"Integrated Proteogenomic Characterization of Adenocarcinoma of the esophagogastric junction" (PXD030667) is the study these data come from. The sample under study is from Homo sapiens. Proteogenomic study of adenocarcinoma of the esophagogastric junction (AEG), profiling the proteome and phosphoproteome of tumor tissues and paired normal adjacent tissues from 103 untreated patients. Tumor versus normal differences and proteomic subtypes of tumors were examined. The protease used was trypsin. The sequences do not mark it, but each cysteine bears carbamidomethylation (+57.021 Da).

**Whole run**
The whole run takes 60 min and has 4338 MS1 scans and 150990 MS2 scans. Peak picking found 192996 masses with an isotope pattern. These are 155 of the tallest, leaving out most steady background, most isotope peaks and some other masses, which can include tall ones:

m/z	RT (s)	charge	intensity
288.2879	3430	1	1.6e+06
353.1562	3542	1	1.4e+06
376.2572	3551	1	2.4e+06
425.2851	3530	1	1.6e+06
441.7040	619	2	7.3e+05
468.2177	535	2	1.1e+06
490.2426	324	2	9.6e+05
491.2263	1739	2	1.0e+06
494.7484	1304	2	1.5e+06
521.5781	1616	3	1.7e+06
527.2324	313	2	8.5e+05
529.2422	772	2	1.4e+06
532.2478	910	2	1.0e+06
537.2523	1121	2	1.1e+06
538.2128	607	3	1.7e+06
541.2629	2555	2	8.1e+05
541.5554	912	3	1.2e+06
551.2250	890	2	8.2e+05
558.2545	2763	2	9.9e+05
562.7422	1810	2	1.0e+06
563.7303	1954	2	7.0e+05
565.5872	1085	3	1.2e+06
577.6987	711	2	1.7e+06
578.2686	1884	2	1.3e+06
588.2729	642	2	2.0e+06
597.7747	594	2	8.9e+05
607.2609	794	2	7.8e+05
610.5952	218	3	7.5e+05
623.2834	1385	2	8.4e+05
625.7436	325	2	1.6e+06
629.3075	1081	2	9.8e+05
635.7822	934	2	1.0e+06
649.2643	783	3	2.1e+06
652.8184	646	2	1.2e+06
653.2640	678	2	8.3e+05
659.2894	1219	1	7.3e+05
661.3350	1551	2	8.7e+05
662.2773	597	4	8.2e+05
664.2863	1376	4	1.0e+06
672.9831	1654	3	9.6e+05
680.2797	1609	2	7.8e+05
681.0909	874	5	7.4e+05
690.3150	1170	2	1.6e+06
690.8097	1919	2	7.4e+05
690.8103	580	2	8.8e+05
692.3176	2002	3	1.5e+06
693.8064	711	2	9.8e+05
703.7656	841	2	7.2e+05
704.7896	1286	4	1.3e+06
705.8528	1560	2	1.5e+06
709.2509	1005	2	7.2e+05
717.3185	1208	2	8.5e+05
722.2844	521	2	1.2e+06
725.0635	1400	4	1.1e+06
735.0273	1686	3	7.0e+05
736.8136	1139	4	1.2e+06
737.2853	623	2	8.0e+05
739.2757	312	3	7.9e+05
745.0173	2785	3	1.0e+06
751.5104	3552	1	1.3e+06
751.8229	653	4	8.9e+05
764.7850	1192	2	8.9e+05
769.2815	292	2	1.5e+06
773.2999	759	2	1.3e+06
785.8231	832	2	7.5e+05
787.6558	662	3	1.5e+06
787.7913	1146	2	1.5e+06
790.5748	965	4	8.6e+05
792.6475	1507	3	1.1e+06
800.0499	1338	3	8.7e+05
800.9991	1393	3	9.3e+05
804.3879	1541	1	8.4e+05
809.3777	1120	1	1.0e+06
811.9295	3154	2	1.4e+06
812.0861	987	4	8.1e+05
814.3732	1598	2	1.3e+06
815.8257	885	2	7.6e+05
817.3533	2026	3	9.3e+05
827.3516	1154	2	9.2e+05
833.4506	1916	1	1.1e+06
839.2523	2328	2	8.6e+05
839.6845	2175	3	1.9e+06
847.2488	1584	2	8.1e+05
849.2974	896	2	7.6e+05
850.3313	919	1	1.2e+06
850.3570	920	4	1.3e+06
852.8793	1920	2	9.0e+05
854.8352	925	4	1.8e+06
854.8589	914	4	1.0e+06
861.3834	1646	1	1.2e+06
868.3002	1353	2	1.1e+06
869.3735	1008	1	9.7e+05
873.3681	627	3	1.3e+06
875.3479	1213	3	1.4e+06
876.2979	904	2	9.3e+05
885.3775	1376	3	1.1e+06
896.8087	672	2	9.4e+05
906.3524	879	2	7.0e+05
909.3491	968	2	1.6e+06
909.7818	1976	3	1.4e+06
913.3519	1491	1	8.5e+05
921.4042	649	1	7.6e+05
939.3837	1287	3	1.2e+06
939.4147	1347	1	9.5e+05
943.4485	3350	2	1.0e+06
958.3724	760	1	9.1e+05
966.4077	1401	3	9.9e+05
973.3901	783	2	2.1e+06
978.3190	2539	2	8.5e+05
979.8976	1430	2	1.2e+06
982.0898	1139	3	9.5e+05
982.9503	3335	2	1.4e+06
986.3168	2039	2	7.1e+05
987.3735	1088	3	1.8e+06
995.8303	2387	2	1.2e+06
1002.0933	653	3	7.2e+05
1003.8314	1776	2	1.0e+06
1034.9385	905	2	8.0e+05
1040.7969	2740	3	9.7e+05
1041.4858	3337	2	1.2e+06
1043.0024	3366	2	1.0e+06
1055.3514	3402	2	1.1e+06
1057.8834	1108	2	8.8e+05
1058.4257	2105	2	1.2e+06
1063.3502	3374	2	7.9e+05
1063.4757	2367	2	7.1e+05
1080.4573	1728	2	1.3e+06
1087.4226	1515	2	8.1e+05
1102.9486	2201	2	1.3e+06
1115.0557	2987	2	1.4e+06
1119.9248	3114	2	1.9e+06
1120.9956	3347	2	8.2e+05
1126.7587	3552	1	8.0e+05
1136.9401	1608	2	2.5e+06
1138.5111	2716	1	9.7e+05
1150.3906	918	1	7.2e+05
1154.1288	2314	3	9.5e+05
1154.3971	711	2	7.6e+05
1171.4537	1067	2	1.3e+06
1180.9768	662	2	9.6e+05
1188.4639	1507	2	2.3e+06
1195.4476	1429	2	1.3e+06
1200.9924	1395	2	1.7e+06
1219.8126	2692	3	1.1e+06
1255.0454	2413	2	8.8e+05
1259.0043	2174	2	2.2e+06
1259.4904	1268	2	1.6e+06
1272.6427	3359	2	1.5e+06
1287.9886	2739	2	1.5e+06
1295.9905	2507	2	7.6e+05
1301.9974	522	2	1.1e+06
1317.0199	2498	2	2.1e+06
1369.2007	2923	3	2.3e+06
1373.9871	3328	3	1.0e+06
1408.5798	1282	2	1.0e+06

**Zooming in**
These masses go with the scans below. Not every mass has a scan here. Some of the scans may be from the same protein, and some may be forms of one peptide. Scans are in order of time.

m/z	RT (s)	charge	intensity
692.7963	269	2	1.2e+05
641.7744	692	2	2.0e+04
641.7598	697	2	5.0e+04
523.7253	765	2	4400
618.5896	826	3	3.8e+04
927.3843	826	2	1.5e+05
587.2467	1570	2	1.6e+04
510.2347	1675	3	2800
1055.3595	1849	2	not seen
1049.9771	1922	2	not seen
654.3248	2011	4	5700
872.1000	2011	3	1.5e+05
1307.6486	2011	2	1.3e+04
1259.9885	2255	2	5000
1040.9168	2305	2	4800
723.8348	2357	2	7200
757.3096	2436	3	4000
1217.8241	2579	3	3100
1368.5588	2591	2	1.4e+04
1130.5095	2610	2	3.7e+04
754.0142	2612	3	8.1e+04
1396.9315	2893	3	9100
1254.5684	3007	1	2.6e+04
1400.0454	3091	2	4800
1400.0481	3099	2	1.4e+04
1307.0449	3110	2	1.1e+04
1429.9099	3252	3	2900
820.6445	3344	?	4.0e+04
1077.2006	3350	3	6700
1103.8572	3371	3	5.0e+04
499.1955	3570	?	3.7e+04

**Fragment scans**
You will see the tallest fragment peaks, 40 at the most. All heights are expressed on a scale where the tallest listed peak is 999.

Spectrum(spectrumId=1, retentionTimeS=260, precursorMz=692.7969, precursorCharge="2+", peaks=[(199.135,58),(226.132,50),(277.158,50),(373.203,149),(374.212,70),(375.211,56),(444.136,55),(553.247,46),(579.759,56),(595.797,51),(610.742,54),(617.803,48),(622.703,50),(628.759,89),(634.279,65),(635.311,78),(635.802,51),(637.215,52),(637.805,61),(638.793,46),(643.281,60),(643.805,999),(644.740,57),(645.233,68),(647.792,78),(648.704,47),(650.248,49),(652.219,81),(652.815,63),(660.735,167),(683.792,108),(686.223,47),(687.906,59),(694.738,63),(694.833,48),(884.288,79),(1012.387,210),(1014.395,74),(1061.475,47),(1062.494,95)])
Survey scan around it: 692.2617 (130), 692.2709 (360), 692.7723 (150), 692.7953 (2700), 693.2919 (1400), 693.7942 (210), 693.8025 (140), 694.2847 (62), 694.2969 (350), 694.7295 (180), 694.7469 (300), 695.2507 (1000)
Ion assignments:
m/z 226.132: b(2)-H3PO4
m/z 373.203: y(3)
m/z 610.742: b(10)-H2O++
m/z 643.805: p-H3PO4++
m/z 683.792: p-H2O++
m/z 884.288: b(7)
m/z 1012.387: b(8)
m/z 1061.475: y(9)
Best hit: RS[Phospho]PESCSKPEK [85%]

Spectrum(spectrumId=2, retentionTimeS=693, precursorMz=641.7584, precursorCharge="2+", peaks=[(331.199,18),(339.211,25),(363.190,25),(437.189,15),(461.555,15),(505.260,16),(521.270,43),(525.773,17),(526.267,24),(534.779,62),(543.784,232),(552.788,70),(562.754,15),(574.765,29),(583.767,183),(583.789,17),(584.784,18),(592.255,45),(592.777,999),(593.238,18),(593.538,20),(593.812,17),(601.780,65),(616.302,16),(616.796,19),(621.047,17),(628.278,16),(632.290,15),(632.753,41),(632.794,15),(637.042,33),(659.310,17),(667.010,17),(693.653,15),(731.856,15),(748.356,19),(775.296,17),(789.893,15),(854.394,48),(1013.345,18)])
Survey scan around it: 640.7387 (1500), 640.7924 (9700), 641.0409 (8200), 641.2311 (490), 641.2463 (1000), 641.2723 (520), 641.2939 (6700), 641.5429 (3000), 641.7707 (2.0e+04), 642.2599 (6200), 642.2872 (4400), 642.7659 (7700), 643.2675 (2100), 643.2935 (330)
Ion assignments:
m/z 339.211: b(3)-H3PO4
m/z 437.189: b(3)
m/z 521.270: y(5)
m/z 592.777: p-H3PO4++
m/z 632.753: p-H2O++
m/z 748.356: y(8)-H3PO4
m/z 775.296: y(7)
m/z 1013.345: y(9)
Best hit: RLS[Phospho]ASS[Phospho]TGSTR [50%]; RLS[Phospho]AS[Phospho]STGSTR [25%]; RLS[Phospho]ASSTGS[Phospho]TR [5%]
Too few site-determining ions to place the modification firmly.

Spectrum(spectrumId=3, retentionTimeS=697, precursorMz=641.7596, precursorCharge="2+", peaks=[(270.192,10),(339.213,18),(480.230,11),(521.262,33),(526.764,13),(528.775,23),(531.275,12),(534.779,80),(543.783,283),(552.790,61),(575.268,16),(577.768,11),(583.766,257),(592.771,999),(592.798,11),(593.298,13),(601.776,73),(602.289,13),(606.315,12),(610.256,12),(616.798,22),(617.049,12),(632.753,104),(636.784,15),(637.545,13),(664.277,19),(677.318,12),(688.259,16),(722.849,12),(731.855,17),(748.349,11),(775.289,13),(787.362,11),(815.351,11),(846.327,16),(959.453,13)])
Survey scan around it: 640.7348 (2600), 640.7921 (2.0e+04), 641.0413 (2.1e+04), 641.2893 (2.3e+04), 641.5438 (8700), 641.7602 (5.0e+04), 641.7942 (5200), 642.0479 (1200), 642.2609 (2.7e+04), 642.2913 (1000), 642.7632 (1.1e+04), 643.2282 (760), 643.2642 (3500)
Ion assignments:
m/z 270.192: b(2)
m/z 339.213: b(3)-H3PO4
m/z 521.262: y(5)
m/z 592.771: p-H3PO4++
m/z 632.753: p-H2O++
m/z 664.277: b(6)-H3PO4
m/z 677.318: y(7)-H3PO4
m/z 688.259: y(6)
m/z 748.349: y(8)-H3PO4
m/z 775.289: y(7)
m/z 846.327: y(8)
Best hit: RLS[Phospho]ASS[Phospho]TGSTR [85%]; RLS[Phospho]AS[Phospho]STGSTR [5%]
Too few site-determining ions to place the modification firmly.

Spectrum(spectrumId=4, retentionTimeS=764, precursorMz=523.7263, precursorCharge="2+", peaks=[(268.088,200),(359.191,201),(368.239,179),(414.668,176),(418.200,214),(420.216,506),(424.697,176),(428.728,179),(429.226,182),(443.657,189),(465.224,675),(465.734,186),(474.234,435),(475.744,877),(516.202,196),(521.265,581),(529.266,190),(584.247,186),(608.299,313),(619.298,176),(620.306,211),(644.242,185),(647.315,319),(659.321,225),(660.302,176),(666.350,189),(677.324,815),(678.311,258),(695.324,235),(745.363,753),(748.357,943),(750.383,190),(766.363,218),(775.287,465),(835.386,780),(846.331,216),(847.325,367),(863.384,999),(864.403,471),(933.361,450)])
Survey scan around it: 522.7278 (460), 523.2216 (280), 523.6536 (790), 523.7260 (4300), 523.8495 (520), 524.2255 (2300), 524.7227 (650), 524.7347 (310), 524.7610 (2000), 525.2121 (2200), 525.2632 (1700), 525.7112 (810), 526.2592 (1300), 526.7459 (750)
Compared with scan 3, this peptide measures about 236.07 Da lighter. Shared peaks include that scan's y(5), y(7) and y(8).
Ion assignments:
m/z 414.668: y(8)-H2O++
m/z 418.200: y(9)-H3PO4++
m/z 420.216: y(4)
m/z 521.265: y(5)
m/z 529.266: b(6)-H3PO4
m/z 608.299: y(6)
m/z 677.324: y(7)-H3PO4
m/z 748.357: y(8)-H3PO4
m/z 775.287: y(7)
m/z 835.386: y(9)-H3PO4
m/z 846.331: y(8)
m/z 933.361: y(9)
Best hit: LSAS[Phospho]STGSTR [80%]; LSASS[Phospho]TGSTR [15%]
Too few site-determining ions to place the modification firmly.

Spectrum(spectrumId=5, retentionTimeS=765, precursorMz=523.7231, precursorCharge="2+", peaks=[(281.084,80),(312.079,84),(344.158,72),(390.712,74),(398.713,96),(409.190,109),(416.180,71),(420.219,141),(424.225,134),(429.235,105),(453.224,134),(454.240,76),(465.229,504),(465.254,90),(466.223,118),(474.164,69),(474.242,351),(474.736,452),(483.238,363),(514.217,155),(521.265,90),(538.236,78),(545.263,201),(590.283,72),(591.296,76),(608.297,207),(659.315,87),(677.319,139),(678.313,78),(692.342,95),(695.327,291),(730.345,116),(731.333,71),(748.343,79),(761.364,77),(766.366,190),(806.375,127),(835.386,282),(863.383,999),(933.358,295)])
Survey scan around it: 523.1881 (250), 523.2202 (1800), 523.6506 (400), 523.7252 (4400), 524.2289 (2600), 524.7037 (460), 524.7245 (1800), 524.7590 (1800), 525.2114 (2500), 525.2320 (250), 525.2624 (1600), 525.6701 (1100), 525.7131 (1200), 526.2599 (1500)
Ion assignments:
m/z 281.084: b(2)
m/z 420.219: y(4)
m/z 474.736: p-H3PO4++
m/z 521.265: y(5)
m/z 590.283: y(6)-H2O
m/z 608.297: y(6)
m/z 677.319: y(7)-H2O
m/z 695.327: y(7)
m/z 766.366: y(8)
m/z 835.386: y(9)-H3PO4
m/z 933.358: y(9)
Best hit: LS[Phospho]ASSTGSTR [98%]

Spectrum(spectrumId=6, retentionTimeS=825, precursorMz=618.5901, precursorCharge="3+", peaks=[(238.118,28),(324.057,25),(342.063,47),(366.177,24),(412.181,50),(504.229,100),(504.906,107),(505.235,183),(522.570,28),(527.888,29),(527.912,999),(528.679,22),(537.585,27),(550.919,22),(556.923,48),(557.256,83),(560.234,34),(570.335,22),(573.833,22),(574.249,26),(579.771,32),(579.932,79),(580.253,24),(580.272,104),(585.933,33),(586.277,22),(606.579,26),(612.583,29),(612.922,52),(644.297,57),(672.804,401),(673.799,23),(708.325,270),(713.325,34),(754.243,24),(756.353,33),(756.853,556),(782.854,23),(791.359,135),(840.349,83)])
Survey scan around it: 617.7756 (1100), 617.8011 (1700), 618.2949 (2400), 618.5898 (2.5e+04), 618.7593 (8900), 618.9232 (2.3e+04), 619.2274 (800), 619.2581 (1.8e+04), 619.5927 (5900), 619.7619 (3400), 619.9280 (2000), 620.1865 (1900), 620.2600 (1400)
Ion assignments:
m/z 324.057: b(3)-H2O
m/z 342.063: b(3)
m/z 412.181: b(5)-H3PO4
m/z 504.906: y(14)+++
m/z 505.235: y(14)+++ iso1
m/z 579.771: y(10)++
m/z 585.933: p-H3PO4+++
m/z 612.583: p-H2O+++
m/z 612.922: p-NH3+++
m/z 644.297: y(11)++
m/z 672.804: y(12)++
m/z 708.325: y(13)++
m/z 756.853: y(14)++
m/z 791.359: y(15)-H3PO4++
m/z 840.349: y(15)++
Best hit: SSS[Phospho]PAGETEGDREPQAR [90%]

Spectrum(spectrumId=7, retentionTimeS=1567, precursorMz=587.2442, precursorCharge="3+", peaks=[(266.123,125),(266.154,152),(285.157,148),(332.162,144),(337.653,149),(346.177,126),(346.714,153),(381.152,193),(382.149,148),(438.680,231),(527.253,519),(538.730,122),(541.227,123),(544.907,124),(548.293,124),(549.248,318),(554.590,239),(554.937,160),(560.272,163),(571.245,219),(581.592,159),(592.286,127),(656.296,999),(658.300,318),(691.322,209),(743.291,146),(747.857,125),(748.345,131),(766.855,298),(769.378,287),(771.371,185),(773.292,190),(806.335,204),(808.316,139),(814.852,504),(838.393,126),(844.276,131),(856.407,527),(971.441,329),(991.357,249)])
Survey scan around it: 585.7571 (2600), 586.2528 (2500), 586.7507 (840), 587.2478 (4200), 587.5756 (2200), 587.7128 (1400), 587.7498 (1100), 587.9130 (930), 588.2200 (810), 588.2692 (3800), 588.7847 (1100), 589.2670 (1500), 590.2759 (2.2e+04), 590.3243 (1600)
Ion assignments:
m/z 266.123: internal HQ
m/z 381.152: internal DHQ
m/z 527.253: y(4)
m/z 554.590: p-H3PO4+++
m/z 656.296: y(5)
m/z 658.300: y(11)-H3PO4++
m/z 691.322: b(6)-H3PO4
m/z 743.291: b(12)++
m/z 769.378: y(6)
m/z 806.335: b(7)-H3PO4
m/z 814.852: y(13)++
m/z 838.393: y(7)-H2O
m/z 856.407: y(7)
m/z 971.441: y(8)
m/z 991.357: b(8)
Best hit: MSKS[Phospho]QFDSLEDHQK [90%]; MS[Phospho]KSQFDSLEDHQK [5%]
Too few site-determining ions to place the modification firmly.

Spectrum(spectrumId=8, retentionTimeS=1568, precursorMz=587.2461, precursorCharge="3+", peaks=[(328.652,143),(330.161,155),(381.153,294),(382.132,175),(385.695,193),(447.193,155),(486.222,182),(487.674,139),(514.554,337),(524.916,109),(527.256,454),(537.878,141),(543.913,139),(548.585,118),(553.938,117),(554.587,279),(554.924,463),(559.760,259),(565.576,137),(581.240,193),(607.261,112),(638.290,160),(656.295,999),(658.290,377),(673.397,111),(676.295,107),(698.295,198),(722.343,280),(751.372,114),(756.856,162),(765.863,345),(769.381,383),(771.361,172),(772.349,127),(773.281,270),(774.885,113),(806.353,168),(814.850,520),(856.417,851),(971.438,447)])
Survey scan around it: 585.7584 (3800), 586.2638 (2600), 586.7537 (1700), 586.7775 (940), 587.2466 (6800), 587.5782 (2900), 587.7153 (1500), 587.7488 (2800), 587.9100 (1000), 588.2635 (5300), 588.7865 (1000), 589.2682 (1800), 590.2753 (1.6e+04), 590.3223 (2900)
Same precursor as scan 7 and at about the same time. Shared peaks include scan 7's y(4), y(5), y(6), y(7), y(8) and y(13)++.
Ion assignments:
m/z 328.652: y(5)++
m/z 381.153: internal DHQ
m/z 382.132: internal EDH
m/z 447.193: b(8)-H3PO4++
m/z 486.222: y(8)++
m/z 514.554: y(12)+++
m/z 527.256: y(4)
m/z 554.587: p-H3PO4+++
m/z 554.924: p-H3PO4+++ iso1
m/z 559.760: y(9)++
m/z 581.240: p-H2O+++
m/z 638.290: y(5)-H2O
m/z 656.295: y(5)
m/z 658.290: y(11)-H3PO4++
m/z 722.343: y(12)-H3PO4++
m/z 751.372: y(6)-H2O
m/z 765.863: y(13)-H3PO4++
m/z 769.381: y(6)
m/z 806.353: b(7)-H3PO4
m/z 814.850: y(13)++
m/z 856.417: y(7)
m/z 971.438: y(8)
Best hit: MSKS[Phospho]QFDSLEDHQK [98%]

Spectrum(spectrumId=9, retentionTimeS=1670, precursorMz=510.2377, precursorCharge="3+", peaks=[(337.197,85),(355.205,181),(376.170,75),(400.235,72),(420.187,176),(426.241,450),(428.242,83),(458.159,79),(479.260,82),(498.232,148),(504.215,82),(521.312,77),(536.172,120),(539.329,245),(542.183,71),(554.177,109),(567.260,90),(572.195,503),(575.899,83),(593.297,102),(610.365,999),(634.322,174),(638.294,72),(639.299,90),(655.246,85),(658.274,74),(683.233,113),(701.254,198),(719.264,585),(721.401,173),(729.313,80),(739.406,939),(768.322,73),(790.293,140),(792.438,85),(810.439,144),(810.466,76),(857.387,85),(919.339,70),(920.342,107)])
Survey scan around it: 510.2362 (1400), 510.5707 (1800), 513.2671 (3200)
Ion assignments: none made
Best hit: no peptide assigned

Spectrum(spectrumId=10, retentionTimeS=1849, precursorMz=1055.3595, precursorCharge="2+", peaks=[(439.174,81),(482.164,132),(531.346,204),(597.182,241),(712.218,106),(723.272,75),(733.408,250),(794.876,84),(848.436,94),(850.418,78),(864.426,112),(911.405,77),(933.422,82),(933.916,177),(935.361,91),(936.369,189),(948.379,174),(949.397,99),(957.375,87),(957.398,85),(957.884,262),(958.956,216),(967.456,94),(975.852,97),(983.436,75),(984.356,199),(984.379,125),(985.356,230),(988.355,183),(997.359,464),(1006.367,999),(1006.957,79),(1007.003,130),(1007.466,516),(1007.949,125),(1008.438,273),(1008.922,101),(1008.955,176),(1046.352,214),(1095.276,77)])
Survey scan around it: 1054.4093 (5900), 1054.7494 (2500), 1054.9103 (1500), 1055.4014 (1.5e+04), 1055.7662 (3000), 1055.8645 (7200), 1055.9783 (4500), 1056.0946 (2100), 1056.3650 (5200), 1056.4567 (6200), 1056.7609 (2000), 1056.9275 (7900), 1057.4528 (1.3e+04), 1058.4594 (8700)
Ion assignments:
m/z 482.164: b(5)
m/z 531.346: y(5)
m/z 597.182: b(6)
m/z 712.218: b(7)
m/z 733.408: y(7)
m/z 848.436: y(8)
m/z 1006.367: p-H3PO4++
m/z 1046.352: p-H2O++
m/z 1095.276: b(10)
Best hit: GGDDHDDTS[Phospho]DS[Phospho]DSDGLTLK [45%]; GGDDHDDT[Phospho]SDS[Phospho]DSDGLTLK [30%]; GGDDHDDT[Phospho]S[Phospho]DSDSDGLTLK [10%]
Too few site-determining ions to place the modification firmly.

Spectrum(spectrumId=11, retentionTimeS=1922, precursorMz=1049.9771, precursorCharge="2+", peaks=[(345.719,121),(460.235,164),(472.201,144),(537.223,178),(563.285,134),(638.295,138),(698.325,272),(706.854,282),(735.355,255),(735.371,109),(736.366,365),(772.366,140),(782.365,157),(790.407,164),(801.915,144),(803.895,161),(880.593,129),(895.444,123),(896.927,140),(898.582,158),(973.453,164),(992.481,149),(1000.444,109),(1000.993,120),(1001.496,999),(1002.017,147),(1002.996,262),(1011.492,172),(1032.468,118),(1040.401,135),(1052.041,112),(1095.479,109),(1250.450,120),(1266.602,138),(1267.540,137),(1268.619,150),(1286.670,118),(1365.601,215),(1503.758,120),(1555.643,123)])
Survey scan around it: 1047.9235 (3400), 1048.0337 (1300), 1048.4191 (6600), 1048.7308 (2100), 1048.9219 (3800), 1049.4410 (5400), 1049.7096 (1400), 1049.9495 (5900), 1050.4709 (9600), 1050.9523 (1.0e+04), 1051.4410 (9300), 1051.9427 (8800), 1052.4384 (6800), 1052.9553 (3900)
Ion assignments:
m/z 735.355: b(8)
m/z 772.366: y(7)-H3PO4
m/z 895.444: y(17)-H3PO4++
m/z 1000.993: p-H3PO4++
m/z 1095.479: y(9)
m/z 1266.602: y(12)-H3PO4
m/z 1267.540: y(11)
m/z 1268.619: b(14)-H2O
Best hit: GPGMGVHVPATPQGS[Phospho]PMKDR [85%]

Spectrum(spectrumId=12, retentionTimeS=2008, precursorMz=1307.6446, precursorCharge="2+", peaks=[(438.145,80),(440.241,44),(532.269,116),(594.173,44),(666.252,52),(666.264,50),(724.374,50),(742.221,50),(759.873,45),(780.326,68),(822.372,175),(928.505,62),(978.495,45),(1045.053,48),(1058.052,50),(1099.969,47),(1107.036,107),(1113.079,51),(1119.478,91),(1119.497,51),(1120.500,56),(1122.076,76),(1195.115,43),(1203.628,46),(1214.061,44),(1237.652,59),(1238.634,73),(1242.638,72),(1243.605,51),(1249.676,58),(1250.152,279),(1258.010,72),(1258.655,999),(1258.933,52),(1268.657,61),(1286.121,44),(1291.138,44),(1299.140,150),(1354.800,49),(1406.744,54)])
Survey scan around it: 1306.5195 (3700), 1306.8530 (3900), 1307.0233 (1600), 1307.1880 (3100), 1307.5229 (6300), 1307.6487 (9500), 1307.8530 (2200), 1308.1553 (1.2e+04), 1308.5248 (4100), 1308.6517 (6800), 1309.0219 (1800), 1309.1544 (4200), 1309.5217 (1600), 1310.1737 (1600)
Ion assignments:
m/z 438.145: b(3)
m/z 532.269: y(4)
m/z 666.264: b(5)
m/z 724.374: b(6)-H3PO4
m/z 822.372: b(6)
m/z 928.505: y(8)
m/z 1119.497: b(9)
m/z 1120.500: b(9) iso1
m/z 1258.655: p-H3PO4++
m/z 1299.140: p-NH3++
Best hit: RNS[Phospho]VERPAEPVAGAATPSLVEQQK [85%]

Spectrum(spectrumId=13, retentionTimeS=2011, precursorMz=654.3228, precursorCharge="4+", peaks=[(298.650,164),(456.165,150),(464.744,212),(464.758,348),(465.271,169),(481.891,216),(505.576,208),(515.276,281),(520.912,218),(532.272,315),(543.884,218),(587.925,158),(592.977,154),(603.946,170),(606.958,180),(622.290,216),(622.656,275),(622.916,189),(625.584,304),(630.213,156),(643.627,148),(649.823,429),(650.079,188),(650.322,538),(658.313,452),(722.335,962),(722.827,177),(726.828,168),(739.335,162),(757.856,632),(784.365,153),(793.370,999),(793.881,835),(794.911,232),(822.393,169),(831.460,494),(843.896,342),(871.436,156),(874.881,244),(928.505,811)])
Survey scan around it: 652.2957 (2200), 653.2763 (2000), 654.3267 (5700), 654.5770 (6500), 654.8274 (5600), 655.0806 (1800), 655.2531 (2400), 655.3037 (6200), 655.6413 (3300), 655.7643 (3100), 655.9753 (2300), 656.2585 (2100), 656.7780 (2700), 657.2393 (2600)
Ion assignments:
m/z 464.758: y(8)++
m/z 481.891: b(13)+++
m/z 505.576: b(14)+++
m/z 515.276: y(9)++
m/z 532.272: y(4)
m/z 649.823: p-H2O++++
m/z 650.079: p-NH3++++
m/z 658.313: b(11)++
m/z 722.335: b(13)++
m/z 757.856: b(14)++
m/z 784.365: b(15)-H2O++
m/z 793.370: b(15)++
m/z 794.911: b(16)-H3PO4++
m/z 831.460: y(7)
m/z 843.896: b(16)++
m/z 928.505: y(8)
Best hit: RNS[Phospho]VERPAEPVAGAATPSLVEQQK [90%]

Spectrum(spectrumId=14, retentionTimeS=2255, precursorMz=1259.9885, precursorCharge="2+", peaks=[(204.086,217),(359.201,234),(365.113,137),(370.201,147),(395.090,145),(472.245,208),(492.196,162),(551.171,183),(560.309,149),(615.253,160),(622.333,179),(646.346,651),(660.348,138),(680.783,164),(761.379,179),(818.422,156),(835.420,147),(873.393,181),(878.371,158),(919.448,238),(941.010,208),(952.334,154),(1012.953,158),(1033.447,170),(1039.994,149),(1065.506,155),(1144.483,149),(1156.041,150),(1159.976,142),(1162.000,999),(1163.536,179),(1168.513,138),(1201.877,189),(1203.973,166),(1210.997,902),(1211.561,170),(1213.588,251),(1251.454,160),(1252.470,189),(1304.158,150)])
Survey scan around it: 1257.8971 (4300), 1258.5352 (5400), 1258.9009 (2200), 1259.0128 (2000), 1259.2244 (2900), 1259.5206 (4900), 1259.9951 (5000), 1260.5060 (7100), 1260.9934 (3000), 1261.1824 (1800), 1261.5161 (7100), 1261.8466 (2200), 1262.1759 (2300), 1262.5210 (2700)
Ion assignments: none made
Best hit: unknown

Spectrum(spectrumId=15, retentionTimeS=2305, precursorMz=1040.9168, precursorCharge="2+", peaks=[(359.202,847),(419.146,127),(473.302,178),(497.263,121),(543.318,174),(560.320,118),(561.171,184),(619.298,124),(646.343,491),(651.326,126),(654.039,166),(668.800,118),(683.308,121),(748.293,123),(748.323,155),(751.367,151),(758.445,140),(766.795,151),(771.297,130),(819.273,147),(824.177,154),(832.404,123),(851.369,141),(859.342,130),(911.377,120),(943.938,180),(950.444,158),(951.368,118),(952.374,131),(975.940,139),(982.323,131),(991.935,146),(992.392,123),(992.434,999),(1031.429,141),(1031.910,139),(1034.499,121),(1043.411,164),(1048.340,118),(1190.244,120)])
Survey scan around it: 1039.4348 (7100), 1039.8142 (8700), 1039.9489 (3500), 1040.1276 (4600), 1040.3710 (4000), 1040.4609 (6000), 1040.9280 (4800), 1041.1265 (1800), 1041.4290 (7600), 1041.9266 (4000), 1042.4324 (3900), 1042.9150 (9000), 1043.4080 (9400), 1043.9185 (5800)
Ion assignments:
m/z 359.202: y(3)
m/z 646.343: y(6)
m/z 748.323: b(7)-H2O
m/z 832.404: y(8)
m/z 991.935: p-H3PO4++
m/z 1031.910: p-H2O++
Best hit: LSFSDSESDNS[Phospho]ADSSLPSR [20%]; LSFSDSES[Phospho]DNSADSSLPSR [20%]; LSFSDS[Phospho]ESDNSADSSLPSR [10%]
Too few site-determining ions to place the modification firmly.

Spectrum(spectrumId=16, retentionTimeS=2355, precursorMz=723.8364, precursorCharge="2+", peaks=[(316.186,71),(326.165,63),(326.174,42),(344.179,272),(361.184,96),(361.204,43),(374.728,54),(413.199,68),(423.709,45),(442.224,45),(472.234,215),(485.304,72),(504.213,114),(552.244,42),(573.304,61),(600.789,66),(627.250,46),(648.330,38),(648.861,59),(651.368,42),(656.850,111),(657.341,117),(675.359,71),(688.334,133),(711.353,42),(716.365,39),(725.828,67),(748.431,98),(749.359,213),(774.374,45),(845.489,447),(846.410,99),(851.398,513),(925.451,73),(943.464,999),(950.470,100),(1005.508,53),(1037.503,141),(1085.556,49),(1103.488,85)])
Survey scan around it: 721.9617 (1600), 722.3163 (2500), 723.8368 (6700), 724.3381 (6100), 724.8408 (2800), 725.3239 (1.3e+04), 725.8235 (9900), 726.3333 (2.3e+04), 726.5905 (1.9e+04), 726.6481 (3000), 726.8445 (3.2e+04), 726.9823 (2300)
Ion assignments:
m/z 316.186: a(3)
m/z 326.174: b(3)-H2O
m/z 344.179: b(3)
m/z 374.728: y(8)-H3PO4++
m/z 423.709: y(8)++
m/z 472.234: y(9)++
m/z 485.304: y(5)
m/z 504.213: b(4)
m/z 552.244: y(10)++
m/z 627.250: internal PPPS[Phospho]PA
m/z 748.431: y(8)-H3PO4
m/z 749.359: y(7)
m/z 845.489: y(9)-H3PO4
m/z 846.410: y(8)
m/z 925.451: y(9)-H2O
m/z 943.464: y(9)
m/z 1005.508: y(10)-H3PO4
m/z 1103.488: y(10)
Best hit: [Acetyl]-STLCPPPS[Phospho]PAVAK [90%]

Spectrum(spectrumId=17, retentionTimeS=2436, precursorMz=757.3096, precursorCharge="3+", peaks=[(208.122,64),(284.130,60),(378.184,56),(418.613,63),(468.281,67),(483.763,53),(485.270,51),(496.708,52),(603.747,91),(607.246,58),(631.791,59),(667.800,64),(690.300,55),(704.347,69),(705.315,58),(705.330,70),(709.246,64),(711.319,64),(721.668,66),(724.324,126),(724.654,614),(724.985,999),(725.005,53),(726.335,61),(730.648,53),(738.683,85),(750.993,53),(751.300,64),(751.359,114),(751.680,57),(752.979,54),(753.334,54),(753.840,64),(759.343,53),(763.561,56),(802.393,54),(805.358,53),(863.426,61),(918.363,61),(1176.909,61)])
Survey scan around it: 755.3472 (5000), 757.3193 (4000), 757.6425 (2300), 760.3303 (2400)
Ion assignments:
m/z 603.747: y(9)++
m/z 705.330: y(12)-H3PO4++
m/z 724.654: p-H3PO4+++
m/z 724.985: p-H3PO4+++ iso1
m/z 751.300: p-H2O+++
m/z 805.358: y(14)-H3PO4++
Best hit: YFDHEAPFGPEEMKYS[Phospho]SR [35%]; YFDHEAPFGPEEMKYSS[Phospho]R [25%]
Too few site-determining ions to place the modification firmly.

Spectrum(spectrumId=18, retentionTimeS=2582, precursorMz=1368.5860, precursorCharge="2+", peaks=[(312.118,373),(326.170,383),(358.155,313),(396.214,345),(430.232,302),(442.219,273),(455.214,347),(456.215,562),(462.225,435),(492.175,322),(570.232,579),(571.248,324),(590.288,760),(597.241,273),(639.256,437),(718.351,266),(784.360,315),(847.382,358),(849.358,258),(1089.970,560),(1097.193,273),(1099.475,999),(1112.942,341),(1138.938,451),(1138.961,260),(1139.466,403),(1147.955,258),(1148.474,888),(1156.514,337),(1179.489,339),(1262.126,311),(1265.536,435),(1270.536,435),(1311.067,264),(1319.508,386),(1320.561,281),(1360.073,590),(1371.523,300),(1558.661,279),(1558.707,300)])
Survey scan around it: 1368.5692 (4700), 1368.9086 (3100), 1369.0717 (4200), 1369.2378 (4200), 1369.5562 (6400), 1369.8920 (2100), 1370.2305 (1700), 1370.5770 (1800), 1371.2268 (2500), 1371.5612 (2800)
Ion assignments:
m/z 312.118: b(3)-NH3
m/z 326.170: internal IPD
m/z 455.214: internal PDLE
m/z 462.225: y(4)
m/z 590.288: y(5)
m/z 718.351: y(6)
m/z 847.382: y(7)
m/z 1138.961: y(20)-H2O++
m/z 1139.466: y(20)-NH3++
m/z 1147.955: y(20)++
m/z 1265.536: y(11)
m/z 1360.073: p-NH3++
m/z 1558.661: b(14)
m/z 1558.707: y(14)
Best hit: QEAIPDLEDS[Phospho]PPVSDSEEQQESAR [85%]

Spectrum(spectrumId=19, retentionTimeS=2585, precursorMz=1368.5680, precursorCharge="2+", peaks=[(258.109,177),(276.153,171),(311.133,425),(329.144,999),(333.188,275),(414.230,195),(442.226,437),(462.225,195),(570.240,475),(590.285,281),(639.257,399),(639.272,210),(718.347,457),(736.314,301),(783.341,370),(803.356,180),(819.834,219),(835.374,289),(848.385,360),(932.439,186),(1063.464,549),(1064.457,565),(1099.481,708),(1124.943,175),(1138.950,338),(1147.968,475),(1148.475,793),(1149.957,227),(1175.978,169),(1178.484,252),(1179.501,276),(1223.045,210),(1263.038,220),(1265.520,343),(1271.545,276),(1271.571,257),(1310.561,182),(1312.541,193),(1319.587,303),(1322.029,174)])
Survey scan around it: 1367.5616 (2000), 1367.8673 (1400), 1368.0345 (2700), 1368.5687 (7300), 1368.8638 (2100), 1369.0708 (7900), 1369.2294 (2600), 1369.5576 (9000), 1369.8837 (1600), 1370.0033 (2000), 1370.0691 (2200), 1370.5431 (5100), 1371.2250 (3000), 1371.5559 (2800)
The same precursor as scan 18 and at about the same time. The peaks in common include that scan's y(4), y(5), y(6), y(11) and y(20)++.
Ion assignments:
m/z 258.109: b(2)
m/z 311.133: b(3)-H2O
m/z 329.144: b(3)
m/z 333.188: y(3)
m/z 442.226: b(4)
m/z 462.225: y(4)
m/z 570.240: internal PDLED
m/z 590.285: y(5)
m/z 718.347: y(6)
m/z 1063.464: y(9)
m/z 1138.950: y(20)-H2O++
m/z 1147.968: y(20)++
m/z 1148.475: y(20)++ iso1
m/z 1265.520: y(11)
m/z 1319.587: p-H3PO4++
Best hit: QEAIPDLEDS[Phospho]PPVSDSEEQQESAR [70%]; QEAIPDLEDSPPVS[Phospho]DSEEQQESAR [15%]
Too few site-determining ions to place the modification firmly.

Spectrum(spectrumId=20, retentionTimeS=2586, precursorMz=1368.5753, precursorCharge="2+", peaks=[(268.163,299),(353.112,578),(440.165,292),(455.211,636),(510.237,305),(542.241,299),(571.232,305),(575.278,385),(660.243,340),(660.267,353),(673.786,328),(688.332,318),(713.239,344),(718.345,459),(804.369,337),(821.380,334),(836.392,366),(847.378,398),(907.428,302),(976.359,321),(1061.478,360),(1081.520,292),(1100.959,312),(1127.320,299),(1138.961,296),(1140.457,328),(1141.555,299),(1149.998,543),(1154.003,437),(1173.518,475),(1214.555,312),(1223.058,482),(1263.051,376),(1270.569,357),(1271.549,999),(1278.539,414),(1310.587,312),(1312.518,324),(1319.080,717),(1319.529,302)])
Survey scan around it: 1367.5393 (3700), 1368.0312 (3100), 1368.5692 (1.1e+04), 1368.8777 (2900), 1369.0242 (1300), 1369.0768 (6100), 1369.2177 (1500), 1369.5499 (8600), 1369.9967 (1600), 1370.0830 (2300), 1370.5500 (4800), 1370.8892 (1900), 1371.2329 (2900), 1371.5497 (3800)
Ion assignments:
m/z 673.786: y(12)-H3PO4++
m/z 718.345: y(6)
m/z 847.378: y(7)
m/z 1138.961: y(20)-H2O++
Best hit: QEAIPDLEDSPPVSDS[Phospho]EEQQESAR [25%]; QEAIPDLEDSPPVS[Phospho]DSEEQQESAR [20%]; QEAIPDLEDS[Phospho]PPVSDSEEQQESAR [10%]
Too few site-determining ions to place the modification firmly.

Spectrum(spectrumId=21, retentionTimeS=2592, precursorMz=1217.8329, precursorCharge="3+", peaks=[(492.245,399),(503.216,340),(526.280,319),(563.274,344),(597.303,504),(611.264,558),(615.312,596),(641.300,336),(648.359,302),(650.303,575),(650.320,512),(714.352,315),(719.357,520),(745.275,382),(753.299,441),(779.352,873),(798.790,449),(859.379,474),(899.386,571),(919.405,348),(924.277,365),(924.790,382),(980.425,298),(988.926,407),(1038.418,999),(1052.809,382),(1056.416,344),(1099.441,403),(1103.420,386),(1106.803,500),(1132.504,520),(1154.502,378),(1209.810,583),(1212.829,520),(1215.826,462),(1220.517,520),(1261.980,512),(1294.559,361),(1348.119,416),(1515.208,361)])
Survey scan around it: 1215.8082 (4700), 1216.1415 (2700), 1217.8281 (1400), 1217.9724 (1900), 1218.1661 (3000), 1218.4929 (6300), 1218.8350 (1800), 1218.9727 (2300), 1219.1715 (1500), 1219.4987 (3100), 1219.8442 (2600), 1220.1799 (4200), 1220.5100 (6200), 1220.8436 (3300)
Ion assignments:
m/z 492.245: y(4)
m/z 503.216: y(10)-NH3++
m/z 526.280: internal PVSLE
m/z 563.274: y(5)
m/z 597.303: b(6)-H2O
m/z 615.312: b(6)
m/z 650.303: y(6)
m/z 779.352: y(7)
m/z 859.379: b(8)
m/z 988.926: y(20)-H3PO4++
m/z 1132.504: b(11)
m/z 1220.517: y(12)-H3PO4
Best hit: SMPVSLEDSGEPTSCPATDAETAS[Phospho]EGSVESASETR [50%]; SMPVSLEDSGEPTSCPATDAETASEGS[Phospho]VESASETR [40%]
Too few site-determining ions to place the modification firmly.

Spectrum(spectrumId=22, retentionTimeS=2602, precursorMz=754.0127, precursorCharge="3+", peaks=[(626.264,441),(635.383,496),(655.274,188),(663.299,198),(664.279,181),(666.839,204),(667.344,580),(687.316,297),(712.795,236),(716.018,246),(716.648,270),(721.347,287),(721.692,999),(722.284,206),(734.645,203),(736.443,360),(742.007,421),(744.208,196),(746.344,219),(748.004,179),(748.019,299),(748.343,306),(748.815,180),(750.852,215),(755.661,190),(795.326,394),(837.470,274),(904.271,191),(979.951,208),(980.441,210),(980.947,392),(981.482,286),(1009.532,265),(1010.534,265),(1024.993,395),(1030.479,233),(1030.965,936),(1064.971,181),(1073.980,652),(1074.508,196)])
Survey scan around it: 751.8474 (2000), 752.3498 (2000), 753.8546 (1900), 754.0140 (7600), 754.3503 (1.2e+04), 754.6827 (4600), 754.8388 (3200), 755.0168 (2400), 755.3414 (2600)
Ion assignments:
m/z 626.264: b(11)++
m/z 635.383: y(5)
m/z 663.299: b(13)-H3PO4++
m/z 666.839: y(12)++
m/z 687.316: y(18)+++
m/z 736.443: y(6)
m/z 748.019: p-H2O+++
m/z 748.343: p-NH3+++
m/z 837.470: y(7)
m/z 979.951: y(17)++
m/z 981.482: y(18)-H3PO4++
m/z 1009.532: y(9)
m/z 1010.534: y(9) iso1
m/z 1024.993: y(19)-H3PO4++
m/z 1030.479: y(18)++
m/z 1064.971: y(19)-H2O++
m/z 1073.980: y(19)++
Best hit: ISTSESRS[Phospho]PPEGDTTLFLSR [65%]; ISTSES[Phospho]RSPPEGDTTLFLSR [15%]; ISTS[Phospho]ESRSPPEGDTTLFLSR [10%]
Too few site-determining ions to place the modification firmly.

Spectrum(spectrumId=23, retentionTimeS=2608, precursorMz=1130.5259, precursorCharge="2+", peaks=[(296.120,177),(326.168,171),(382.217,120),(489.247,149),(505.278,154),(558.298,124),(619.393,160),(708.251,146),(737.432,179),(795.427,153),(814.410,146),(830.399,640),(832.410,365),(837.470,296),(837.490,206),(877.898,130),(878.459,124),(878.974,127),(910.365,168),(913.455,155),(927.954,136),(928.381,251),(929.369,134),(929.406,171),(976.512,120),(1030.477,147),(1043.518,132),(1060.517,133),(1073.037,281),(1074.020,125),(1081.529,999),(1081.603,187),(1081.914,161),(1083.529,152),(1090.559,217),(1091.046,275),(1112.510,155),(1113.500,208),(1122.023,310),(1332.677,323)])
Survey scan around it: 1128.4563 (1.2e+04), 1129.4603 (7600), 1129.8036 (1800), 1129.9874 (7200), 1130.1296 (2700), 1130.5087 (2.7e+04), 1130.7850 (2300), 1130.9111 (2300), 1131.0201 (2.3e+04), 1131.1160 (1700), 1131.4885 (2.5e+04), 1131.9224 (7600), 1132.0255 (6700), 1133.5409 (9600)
Ion assignments:
m/z 505.278: y(4)-NH3
m/z 830.399: b(8)-H3PO4
m/z 837.490: y(7)
m/z 910.365: b(8)-H2O
m/z 928.381: b(8)
m/z 1030.477: y(18)++
m/z 1081.529: p-H3PO4++
m/z 1122.023: p-NH3++
m/z 1332.677: y(12)
Best hit: ISTSESRS[Phospho]PPEGDTTLFLSR [45%]; ISTSES[Phospho]RSPPEGDTTLFLSR [5%]
Too few site-determining ions to place the modification firmly.

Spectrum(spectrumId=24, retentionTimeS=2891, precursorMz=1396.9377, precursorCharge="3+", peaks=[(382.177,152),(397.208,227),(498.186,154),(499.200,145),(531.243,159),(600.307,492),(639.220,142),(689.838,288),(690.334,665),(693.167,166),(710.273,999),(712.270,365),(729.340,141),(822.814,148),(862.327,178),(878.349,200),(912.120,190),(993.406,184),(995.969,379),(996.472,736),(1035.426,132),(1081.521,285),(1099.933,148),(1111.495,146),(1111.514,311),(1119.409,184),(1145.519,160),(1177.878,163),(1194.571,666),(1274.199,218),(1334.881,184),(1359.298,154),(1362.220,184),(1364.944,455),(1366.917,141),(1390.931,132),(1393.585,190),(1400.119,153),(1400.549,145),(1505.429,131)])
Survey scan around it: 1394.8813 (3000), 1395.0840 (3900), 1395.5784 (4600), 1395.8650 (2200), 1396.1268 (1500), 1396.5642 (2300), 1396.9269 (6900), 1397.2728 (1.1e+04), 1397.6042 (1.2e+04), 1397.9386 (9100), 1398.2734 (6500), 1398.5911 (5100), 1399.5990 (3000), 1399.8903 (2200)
Ion assignments:
m/z 397.208: internal PEAV
m/z 498.186: b(5)
m/z 600.307: y(5)
m/z 689.838: y(13)++
m/z 710.273: b(7)
m/z 878.349: b(9)
m/z 995.969: y(19)++
m/z 996.472: y(19)++ iso1
m/z 1099.933: b(21)++
m/z 1111.514: y(10)
m/z 1390.931: p-H2O+++
Best hit: HDSSAPDPAPDS[Phospho]ADEVMPEAVPEVASEPGLESASHPNVDR [60%]

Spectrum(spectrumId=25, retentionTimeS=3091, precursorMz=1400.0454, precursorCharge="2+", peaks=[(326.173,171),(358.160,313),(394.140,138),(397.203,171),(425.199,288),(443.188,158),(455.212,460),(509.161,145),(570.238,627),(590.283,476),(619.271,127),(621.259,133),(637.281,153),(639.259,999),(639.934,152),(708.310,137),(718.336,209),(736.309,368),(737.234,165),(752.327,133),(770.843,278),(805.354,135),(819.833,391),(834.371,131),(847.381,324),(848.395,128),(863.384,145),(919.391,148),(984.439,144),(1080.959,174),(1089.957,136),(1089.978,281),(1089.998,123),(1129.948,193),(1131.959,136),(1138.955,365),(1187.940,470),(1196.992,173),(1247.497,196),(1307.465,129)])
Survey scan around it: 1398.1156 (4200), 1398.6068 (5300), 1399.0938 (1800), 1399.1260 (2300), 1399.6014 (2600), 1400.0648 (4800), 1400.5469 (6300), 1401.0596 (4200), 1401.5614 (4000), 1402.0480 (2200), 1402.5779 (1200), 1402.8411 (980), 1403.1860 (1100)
Relative to scan 18, the neutral mass is about 62.92 Da heavier. Shared peaks include that scan's y(5), y(6) and y(7).
Ion assignments:
m/z 358.160: internal DLE
m/z 397.203: a(4)
m/z 425.199: b(4)
m/z 455.212: internal PDLE
m/z 570.238: internal PDLED
m/z 590.283: y(5)
m/z 619.271: b(6)-H2O
m/z 637.281: b(6)
m/z 718.336: y(6)
m/z 737.234: internal PDLEDS[Phospho]
m/z 770.843: y(14)-H3PO4++
m/z 819.833: y(14)++
m/z 847.381: y(7)
m/z 1138.955: y(20)-H3PO4++
m/z 1187.940: y(20)++
m/z 1247.497: y(11)-H3PO4
Best hit: [Gln->pyro-Glu]-QEAIPDLEDS[Phospho]PPVSDS[Phospho]EEQQESAR [60%]; [Gln->pyro-Glu]-QEAIPDLEDS[Phospho]PPVS[Phospho]DSEEQQESAR [30%]
Too few site-determining ions to place the modification firmly.

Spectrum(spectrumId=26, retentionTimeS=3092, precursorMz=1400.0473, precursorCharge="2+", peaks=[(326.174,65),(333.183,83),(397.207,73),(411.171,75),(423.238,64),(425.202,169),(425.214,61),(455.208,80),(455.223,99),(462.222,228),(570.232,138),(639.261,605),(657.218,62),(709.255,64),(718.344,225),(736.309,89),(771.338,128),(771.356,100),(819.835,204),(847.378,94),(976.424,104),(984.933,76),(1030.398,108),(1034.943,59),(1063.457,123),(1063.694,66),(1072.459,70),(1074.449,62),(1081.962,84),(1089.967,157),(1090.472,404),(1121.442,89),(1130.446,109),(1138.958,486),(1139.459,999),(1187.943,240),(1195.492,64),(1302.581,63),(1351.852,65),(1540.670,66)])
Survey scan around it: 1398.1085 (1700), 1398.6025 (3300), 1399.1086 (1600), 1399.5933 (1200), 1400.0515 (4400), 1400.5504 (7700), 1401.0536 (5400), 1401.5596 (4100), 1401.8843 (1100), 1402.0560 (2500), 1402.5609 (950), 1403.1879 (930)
Relative to scan 18, this peptide measures about 62.92 Da heavier. Recurring here: that scan's y(4), y(6) and y(7).
Ion assignments:
m/z 333.183: y(3)
m/z 397.207: a(4)
m/z 425.202: b(4)
m/z 455.208: internal PDLE
m/z 462.222: y(4)
m/z 570.232: internal PDLED
m/z 718.344: y(6)
m/z 819.835: y(14)++
m/z 847.378: y(7)
m/z 976.424: y(8)
m/z 1063.457: y(9)
m/z 1138.958: y(20)-H3PO4++
m/z 1139.459: y(20)-H3PO4++ iso1
m/z 1187.943: y(20)++
m/z 1195.492: y(21)-H3PO4++
m/z 1540.670: y(14)-H3PO4
Best hit: [Gln->pyro-Glu]-QEAIPDLEDS[Phospho]PPVS[Phospho]DSEEQQESAR [75%]; [Gln->pyro-Glu]-QEAIPDLEDS[Phospho]PPVSDS[Phospho]EEQQESAR [15%]
Too few site-determining ions to place the modification firmly.

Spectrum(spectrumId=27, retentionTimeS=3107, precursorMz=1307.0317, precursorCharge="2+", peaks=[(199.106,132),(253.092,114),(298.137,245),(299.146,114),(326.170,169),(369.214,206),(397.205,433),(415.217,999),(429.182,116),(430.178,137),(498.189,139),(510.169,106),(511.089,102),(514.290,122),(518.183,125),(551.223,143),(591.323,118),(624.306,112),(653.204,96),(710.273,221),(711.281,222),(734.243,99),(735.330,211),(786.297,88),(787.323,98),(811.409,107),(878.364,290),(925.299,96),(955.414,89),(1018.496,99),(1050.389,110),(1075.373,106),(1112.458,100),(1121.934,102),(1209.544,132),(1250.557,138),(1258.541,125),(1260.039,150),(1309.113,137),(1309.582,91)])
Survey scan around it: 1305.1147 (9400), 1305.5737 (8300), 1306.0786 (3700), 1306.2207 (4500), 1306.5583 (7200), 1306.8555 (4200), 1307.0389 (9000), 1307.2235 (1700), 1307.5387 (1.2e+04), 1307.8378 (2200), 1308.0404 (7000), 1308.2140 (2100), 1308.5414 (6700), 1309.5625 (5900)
Ion assignments:
m/z 253.092: b(2)
m/z 298.137: internal PEA
m/z 326.170: internal VPE
m/z 397.205: y(4)-H2O
m/z 415.217: y(4)
m/z 498.189: b(5)
m/z 514.290: y(5)
m/z 710.273: b(7)
m/z 787.323: b(16)-H3PO4++
m/z 811.409: y(8)
m/z 878.364: b(9)
m/z 1050.389: b(20)++
Best hit: HDSSAPDPAPDS[Phospho]ADEVMPEAVPEVA [90%]

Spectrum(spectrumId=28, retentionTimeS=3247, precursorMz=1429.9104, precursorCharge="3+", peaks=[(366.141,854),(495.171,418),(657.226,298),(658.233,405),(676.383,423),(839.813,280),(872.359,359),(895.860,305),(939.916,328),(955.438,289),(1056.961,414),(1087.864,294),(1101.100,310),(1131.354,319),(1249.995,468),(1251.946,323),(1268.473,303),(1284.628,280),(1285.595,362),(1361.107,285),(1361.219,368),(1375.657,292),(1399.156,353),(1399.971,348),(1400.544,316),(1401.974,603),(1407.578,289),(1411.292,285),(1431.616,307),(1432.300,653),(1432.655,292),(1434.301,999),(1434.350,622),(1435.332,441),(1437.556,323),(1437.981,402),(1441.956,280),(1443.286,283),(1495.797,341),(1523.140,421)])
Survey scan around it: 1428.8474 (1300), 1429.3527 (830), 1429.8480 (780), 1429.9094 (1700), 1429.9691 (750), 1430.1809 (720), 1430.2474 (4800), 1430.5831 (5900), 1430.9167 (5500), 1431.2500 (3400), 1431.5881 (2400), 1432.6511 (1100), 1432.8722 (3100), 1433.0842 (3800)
Ion assignments: none made
Best hit: no confident match

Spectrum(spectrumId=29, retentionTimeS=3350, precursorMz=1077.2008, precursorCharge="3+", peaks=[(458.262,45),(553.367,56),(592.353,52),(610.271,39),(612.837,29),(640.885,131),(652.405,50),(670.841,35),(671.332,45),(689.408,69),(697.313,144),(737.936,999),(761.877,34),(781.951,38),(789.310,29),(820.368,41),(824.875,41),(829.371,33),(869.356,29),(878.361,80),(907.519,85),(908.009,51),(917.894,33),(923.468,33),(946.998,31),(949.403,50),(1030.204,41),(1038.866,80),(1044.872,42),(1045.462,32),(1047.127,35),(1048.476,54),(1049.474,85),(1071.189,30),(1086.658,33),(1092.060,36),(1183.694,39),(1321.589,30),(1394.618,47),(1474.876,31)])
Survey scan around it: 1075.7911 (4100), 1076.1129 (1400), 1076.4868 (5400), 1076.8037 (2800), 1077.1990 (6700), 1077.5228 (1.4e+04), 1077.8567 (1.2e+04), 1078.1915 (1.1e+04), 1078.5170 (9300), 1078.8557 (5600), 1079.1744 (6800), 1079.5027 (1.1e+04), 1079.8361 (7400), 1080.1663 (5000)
Ion assignments:
m/z 553.367: y(5)
m/z 592.353: y(11)++
m/z 640.885: y(12)++
m/z 689.408: y(13)++
m/z 737.936: y(14)++
m/z 789.310: b(7)-H2O
m/z 878.361: b(8)
m/z 946.998: y(18)++
m/z 949.403: b(9)
m/z 1048.476: b(10)
m/z 1071.189: p-H2O+++
m/z 1086.658: y(10)
m/z 1183.694: y(11)
m/z 1474.876: y(14)
Best hit: YPLCSADAAVSTTPPGS[Phospho]PPPPPPLPEPPVLK [75%]; YPLCSADAAVSTT[Phospho]PPGSPPPPPPLPEPPVLK [10%]
Too few site-determining ions to place the modification firmly.

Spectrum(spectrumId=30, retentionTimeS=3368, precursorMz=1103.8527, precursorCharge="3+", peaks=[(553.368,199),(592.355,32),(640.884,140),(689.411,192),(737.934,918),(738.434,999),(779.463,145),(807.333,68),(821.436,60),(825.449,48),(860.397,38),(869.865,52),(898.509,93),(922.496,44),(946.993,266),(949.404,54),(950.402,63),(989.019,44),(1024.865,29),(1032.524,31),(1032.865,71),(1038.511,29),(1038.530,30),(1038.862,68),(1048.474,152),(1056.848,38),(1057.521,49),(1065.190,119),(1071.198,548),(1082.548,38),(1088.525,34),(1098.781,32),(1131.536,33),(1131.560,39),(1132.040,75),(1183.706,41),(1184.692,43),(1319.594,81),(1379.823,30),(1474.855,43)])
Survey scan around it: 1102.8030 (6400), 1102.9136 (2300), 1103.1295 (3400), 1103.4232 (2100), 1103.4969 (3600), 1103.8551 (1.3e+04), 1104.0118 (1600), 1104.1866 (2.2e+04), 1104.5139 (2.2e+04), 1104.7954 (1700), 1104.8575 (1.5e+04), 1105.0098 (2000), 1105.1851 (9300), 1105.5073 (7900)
Ion assignments:
m/z 553.368: y(5)
m/z 592.355: y(11)++
m/z 640.884: y(12)++
m/z 689.411: y(13)++
m/z 737.934: y(14)++
m/z 738.434: y(14)++ iso1
m/z 779.463: y(7)
m/z 807.333: b(7)
m/z 821.436: y(15)++
m/z 946.993: y(18)++
m/z 949.404: b(9)
m/z 950.402: b(9) iso1
m/z 1048.474: b(10)
m/z 1071.198: p-H3PO4+++
m/z 1082.548: y(21)-H3PO4++
m/z 1131.536: y(21)++
m/z 1132.040: y(21)++ iso1
m/z 1183.706: y(11)
m/z 1319.594: b(13)-H3PO4
m/z 1474.855: y(14)
Best hit: YPLCSADAAVSTT[Phospho]PPGS[Phospho]PPPPPPLPEPPVLK [40%]; YPLCSADAAVS[Phospho]TTPPGS[Phospho]PPPPPPLPEPPVLK [30%]; YPLCSADAAVST[Phospho]TPPGS[Phospho]PPPPPPLPEPPVLK [20%]
Too few site-determining ions to place the modification firmly.

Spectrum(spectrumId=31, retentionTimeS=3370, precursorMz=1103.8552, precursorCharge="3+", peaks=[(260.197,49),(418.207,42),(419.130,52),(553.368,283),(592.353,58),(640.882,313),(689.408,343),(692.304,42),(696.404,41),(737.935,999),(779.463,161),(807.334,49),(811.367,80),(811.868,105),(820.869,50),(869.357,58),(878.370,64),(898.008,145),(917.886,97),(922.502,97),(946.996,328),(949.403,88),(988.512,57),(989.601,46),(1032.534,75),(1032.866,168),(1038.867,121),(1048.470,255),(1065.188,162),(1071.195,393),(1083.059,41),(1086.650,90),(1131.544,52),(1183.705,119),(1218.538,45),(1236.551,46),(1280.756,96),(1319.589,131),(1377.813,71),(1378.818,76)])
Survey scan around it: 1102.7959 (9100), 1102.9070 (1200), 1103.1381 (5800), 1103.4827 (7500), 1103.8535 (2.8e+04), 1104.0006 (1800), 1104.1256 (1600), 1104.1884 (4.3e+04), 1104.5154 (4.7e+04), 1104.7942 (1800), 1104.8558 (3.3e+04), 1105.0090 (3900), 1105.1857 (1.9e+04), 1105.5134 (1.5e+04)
Ion assignments:
m/z 260.197: y(2)
m/z 419.130: internal PPGS[Phospho]
m/z 553.368: y(5)
m/z 592.353: y(11)++
m/z 640.882: y(12)++
m/z 689.408: y(13)++
m/z 692.304: b(6)
m/z 737.935: y(14)++
m/z 779.463: y(7)
m/z 807.334: b(7)
m/z 878.370: b(8)
m/z 898.008: y(18)-H3PO4++
m/z 946.996: y(18)++
m/z 949.403: b(9)
m/z 988.512: y(19)-H3PO4++
m/z 989.601: y(9)
m/z 1048.470: b(10)
m/z 1071.195: p-H3PO4+++
m/z 1086.650: y(10)
m/z 1131.544: y(21)++
m/z 1183.705: y(11)
m/z 1218.538: b(12)-H2O
m/z 1236.551: b(12)
m/z 1280.756: y(12)
m/z 1319.589: b(13)-H3PO4
m/z 1377.813: y(13)
m/z 1378.818: y(13) iso1
Best hit: YPLCSADAAVSTT[Phospho]PPGS[Phospho]PPPPPPLPEPPVLK [90%]; YPLCSADAAVS[Phospho]TTPPGS[Phospho]PPPPPPLPEPPVLK [5%]
Too few site-determining ions to place the modification firmly.

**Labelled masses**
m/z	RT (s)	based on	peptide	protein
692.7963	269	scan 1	RS[Phospho]PESCSKPEK	MLLT1
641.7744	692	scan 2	RLS[Phospho]ASS[Phospho]TGSTR (site uncertain)	BCAR1
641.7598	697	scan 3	RLS[Phospho]ASS[Phospho]TGSTR (site uncertain)	BCAR1
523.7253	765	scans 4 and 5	LS[Phospho]ASSTGSTR	BCAR1
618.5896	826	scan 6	SSS[Phospho]PAGETEGDREPQAR	DIDO1
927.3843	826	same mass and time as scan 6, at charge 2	SSS[Phospho]PAGETEGDREPQAR	DIDO1
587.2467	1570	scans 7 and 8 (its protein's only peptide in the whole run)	MSKS[Phospho]QFDSLEDHQK	DNAJC25 (rests on one peptide)
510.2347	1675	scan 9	not assigned	-
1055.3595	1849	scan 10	GGDDHDDTS[Phospho]DS[Phospho]DSDGLTLK (site uncertain)	DIDO1
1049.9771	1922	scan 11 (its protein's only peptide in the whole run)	GPGMGVHVPATPQGS[Phospho]PMKDR	TBCEL (rests on one peptide)
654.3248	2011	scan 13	RNS[Phospho]VERPAEPVAGAATPSLVEQQK	DIDO1
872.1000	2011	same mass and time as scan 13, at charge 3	RNS[Phospho]VERPAEPVAGAATPSLVEQQK	DIDO1
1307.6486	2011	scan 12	RNS[Phospho]VERPAEPVAGAATPSLVEQQK	DIDO1
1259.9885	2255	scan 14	not assigned	-
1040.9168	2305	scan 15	LSFSDSESDNS[Phospho]ADSSLPSR (only a guess)	MLLT1, if the peptide is right
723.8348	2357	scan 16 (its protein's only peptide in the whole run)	[Acetyl]-STLCPPPS[Phospho]PAVAK	C9orf72 (rests on one peptide)
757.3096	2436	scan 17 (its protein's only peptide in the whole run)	YFDHEAPFGPEEMKYS[Phospho]SR (only a guess)	TBCEL, if the peptide is right (rests on one peptide)
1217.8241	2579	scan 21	SMPVSLEDSGEPTSCPATDAETAS[Phospho]EGSVESASETR (site uncertain)	DIDO1
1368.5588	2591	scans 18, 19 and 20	QEAIPDLEDS[Phospho]PPVSDSEEQQESAR	DIDO1
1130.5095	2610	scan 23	ISTSESRS[Phospho]PPEGDTTLFLSR (only a guess)	DIDO1, if the peptide is right
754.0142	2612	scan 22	ISTSESRS[Phospho]PPEGDTTLFLSR (site uncertain)	DIDO1
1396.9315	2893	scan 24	HDSSAPDPAPDS[Phospho]ADEVMPEAVPEVASEPGLESASHPNVDR (uncertain)	DIDO1, if the peptide is right
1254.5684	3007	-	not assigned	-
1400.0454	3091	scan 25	[Gln->pyro-Glu]-QEAIPDLEDS[Phospho]PPVSDS[Phospho]EEQQESAR (site uncertain)	DIDO1
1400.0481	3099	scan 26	[Gln->pyro-Glu]-QEAIPDLEDS[Phospho]PPVS[Phospho]DSEEQQESAR (site uncertain)	DIDO1
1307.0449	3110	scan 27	HDSSAPDPAPDS[Phospho]ADEVMPEAVPEVA	DIDO1
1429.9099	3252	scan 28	not assigned	-
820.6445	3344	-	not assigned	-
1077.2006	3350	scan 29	YPLCSADAAVSTTPPGS[Phospho]PPPPPPLPEPPVLK (site uncertain)	DIDO1
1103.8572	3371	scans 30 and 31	YPLCSADAAVSTT[Phospho]PPGS[Phospho]PPPPPPLPEPPVLK (site uncertain)	DIDO1
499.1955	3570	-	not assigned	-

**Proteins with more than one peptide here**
- Scans 2, 3, 4 and 5: 2 peptides of Breast cancer anti-estrogen resistance protein 1 (BCAR1, P56945). These scans cover residues 426-436 of its 870 residues.
- Scans 6, 10, 12, 13, 18, 19, 21, 22, 25, 26, 27, 29, 30 and 31: 8 peptides of Death-inducer obliterator 1 (DIDO1, Q9BTC0). These scans cover residues 88-122, 144-162, 796-819, 887-911, 1033-1052, 1244-1274, 1454-1477 and 1712-1728 of its 2240 residues. Scans 20, 23 and 24 may belong here too.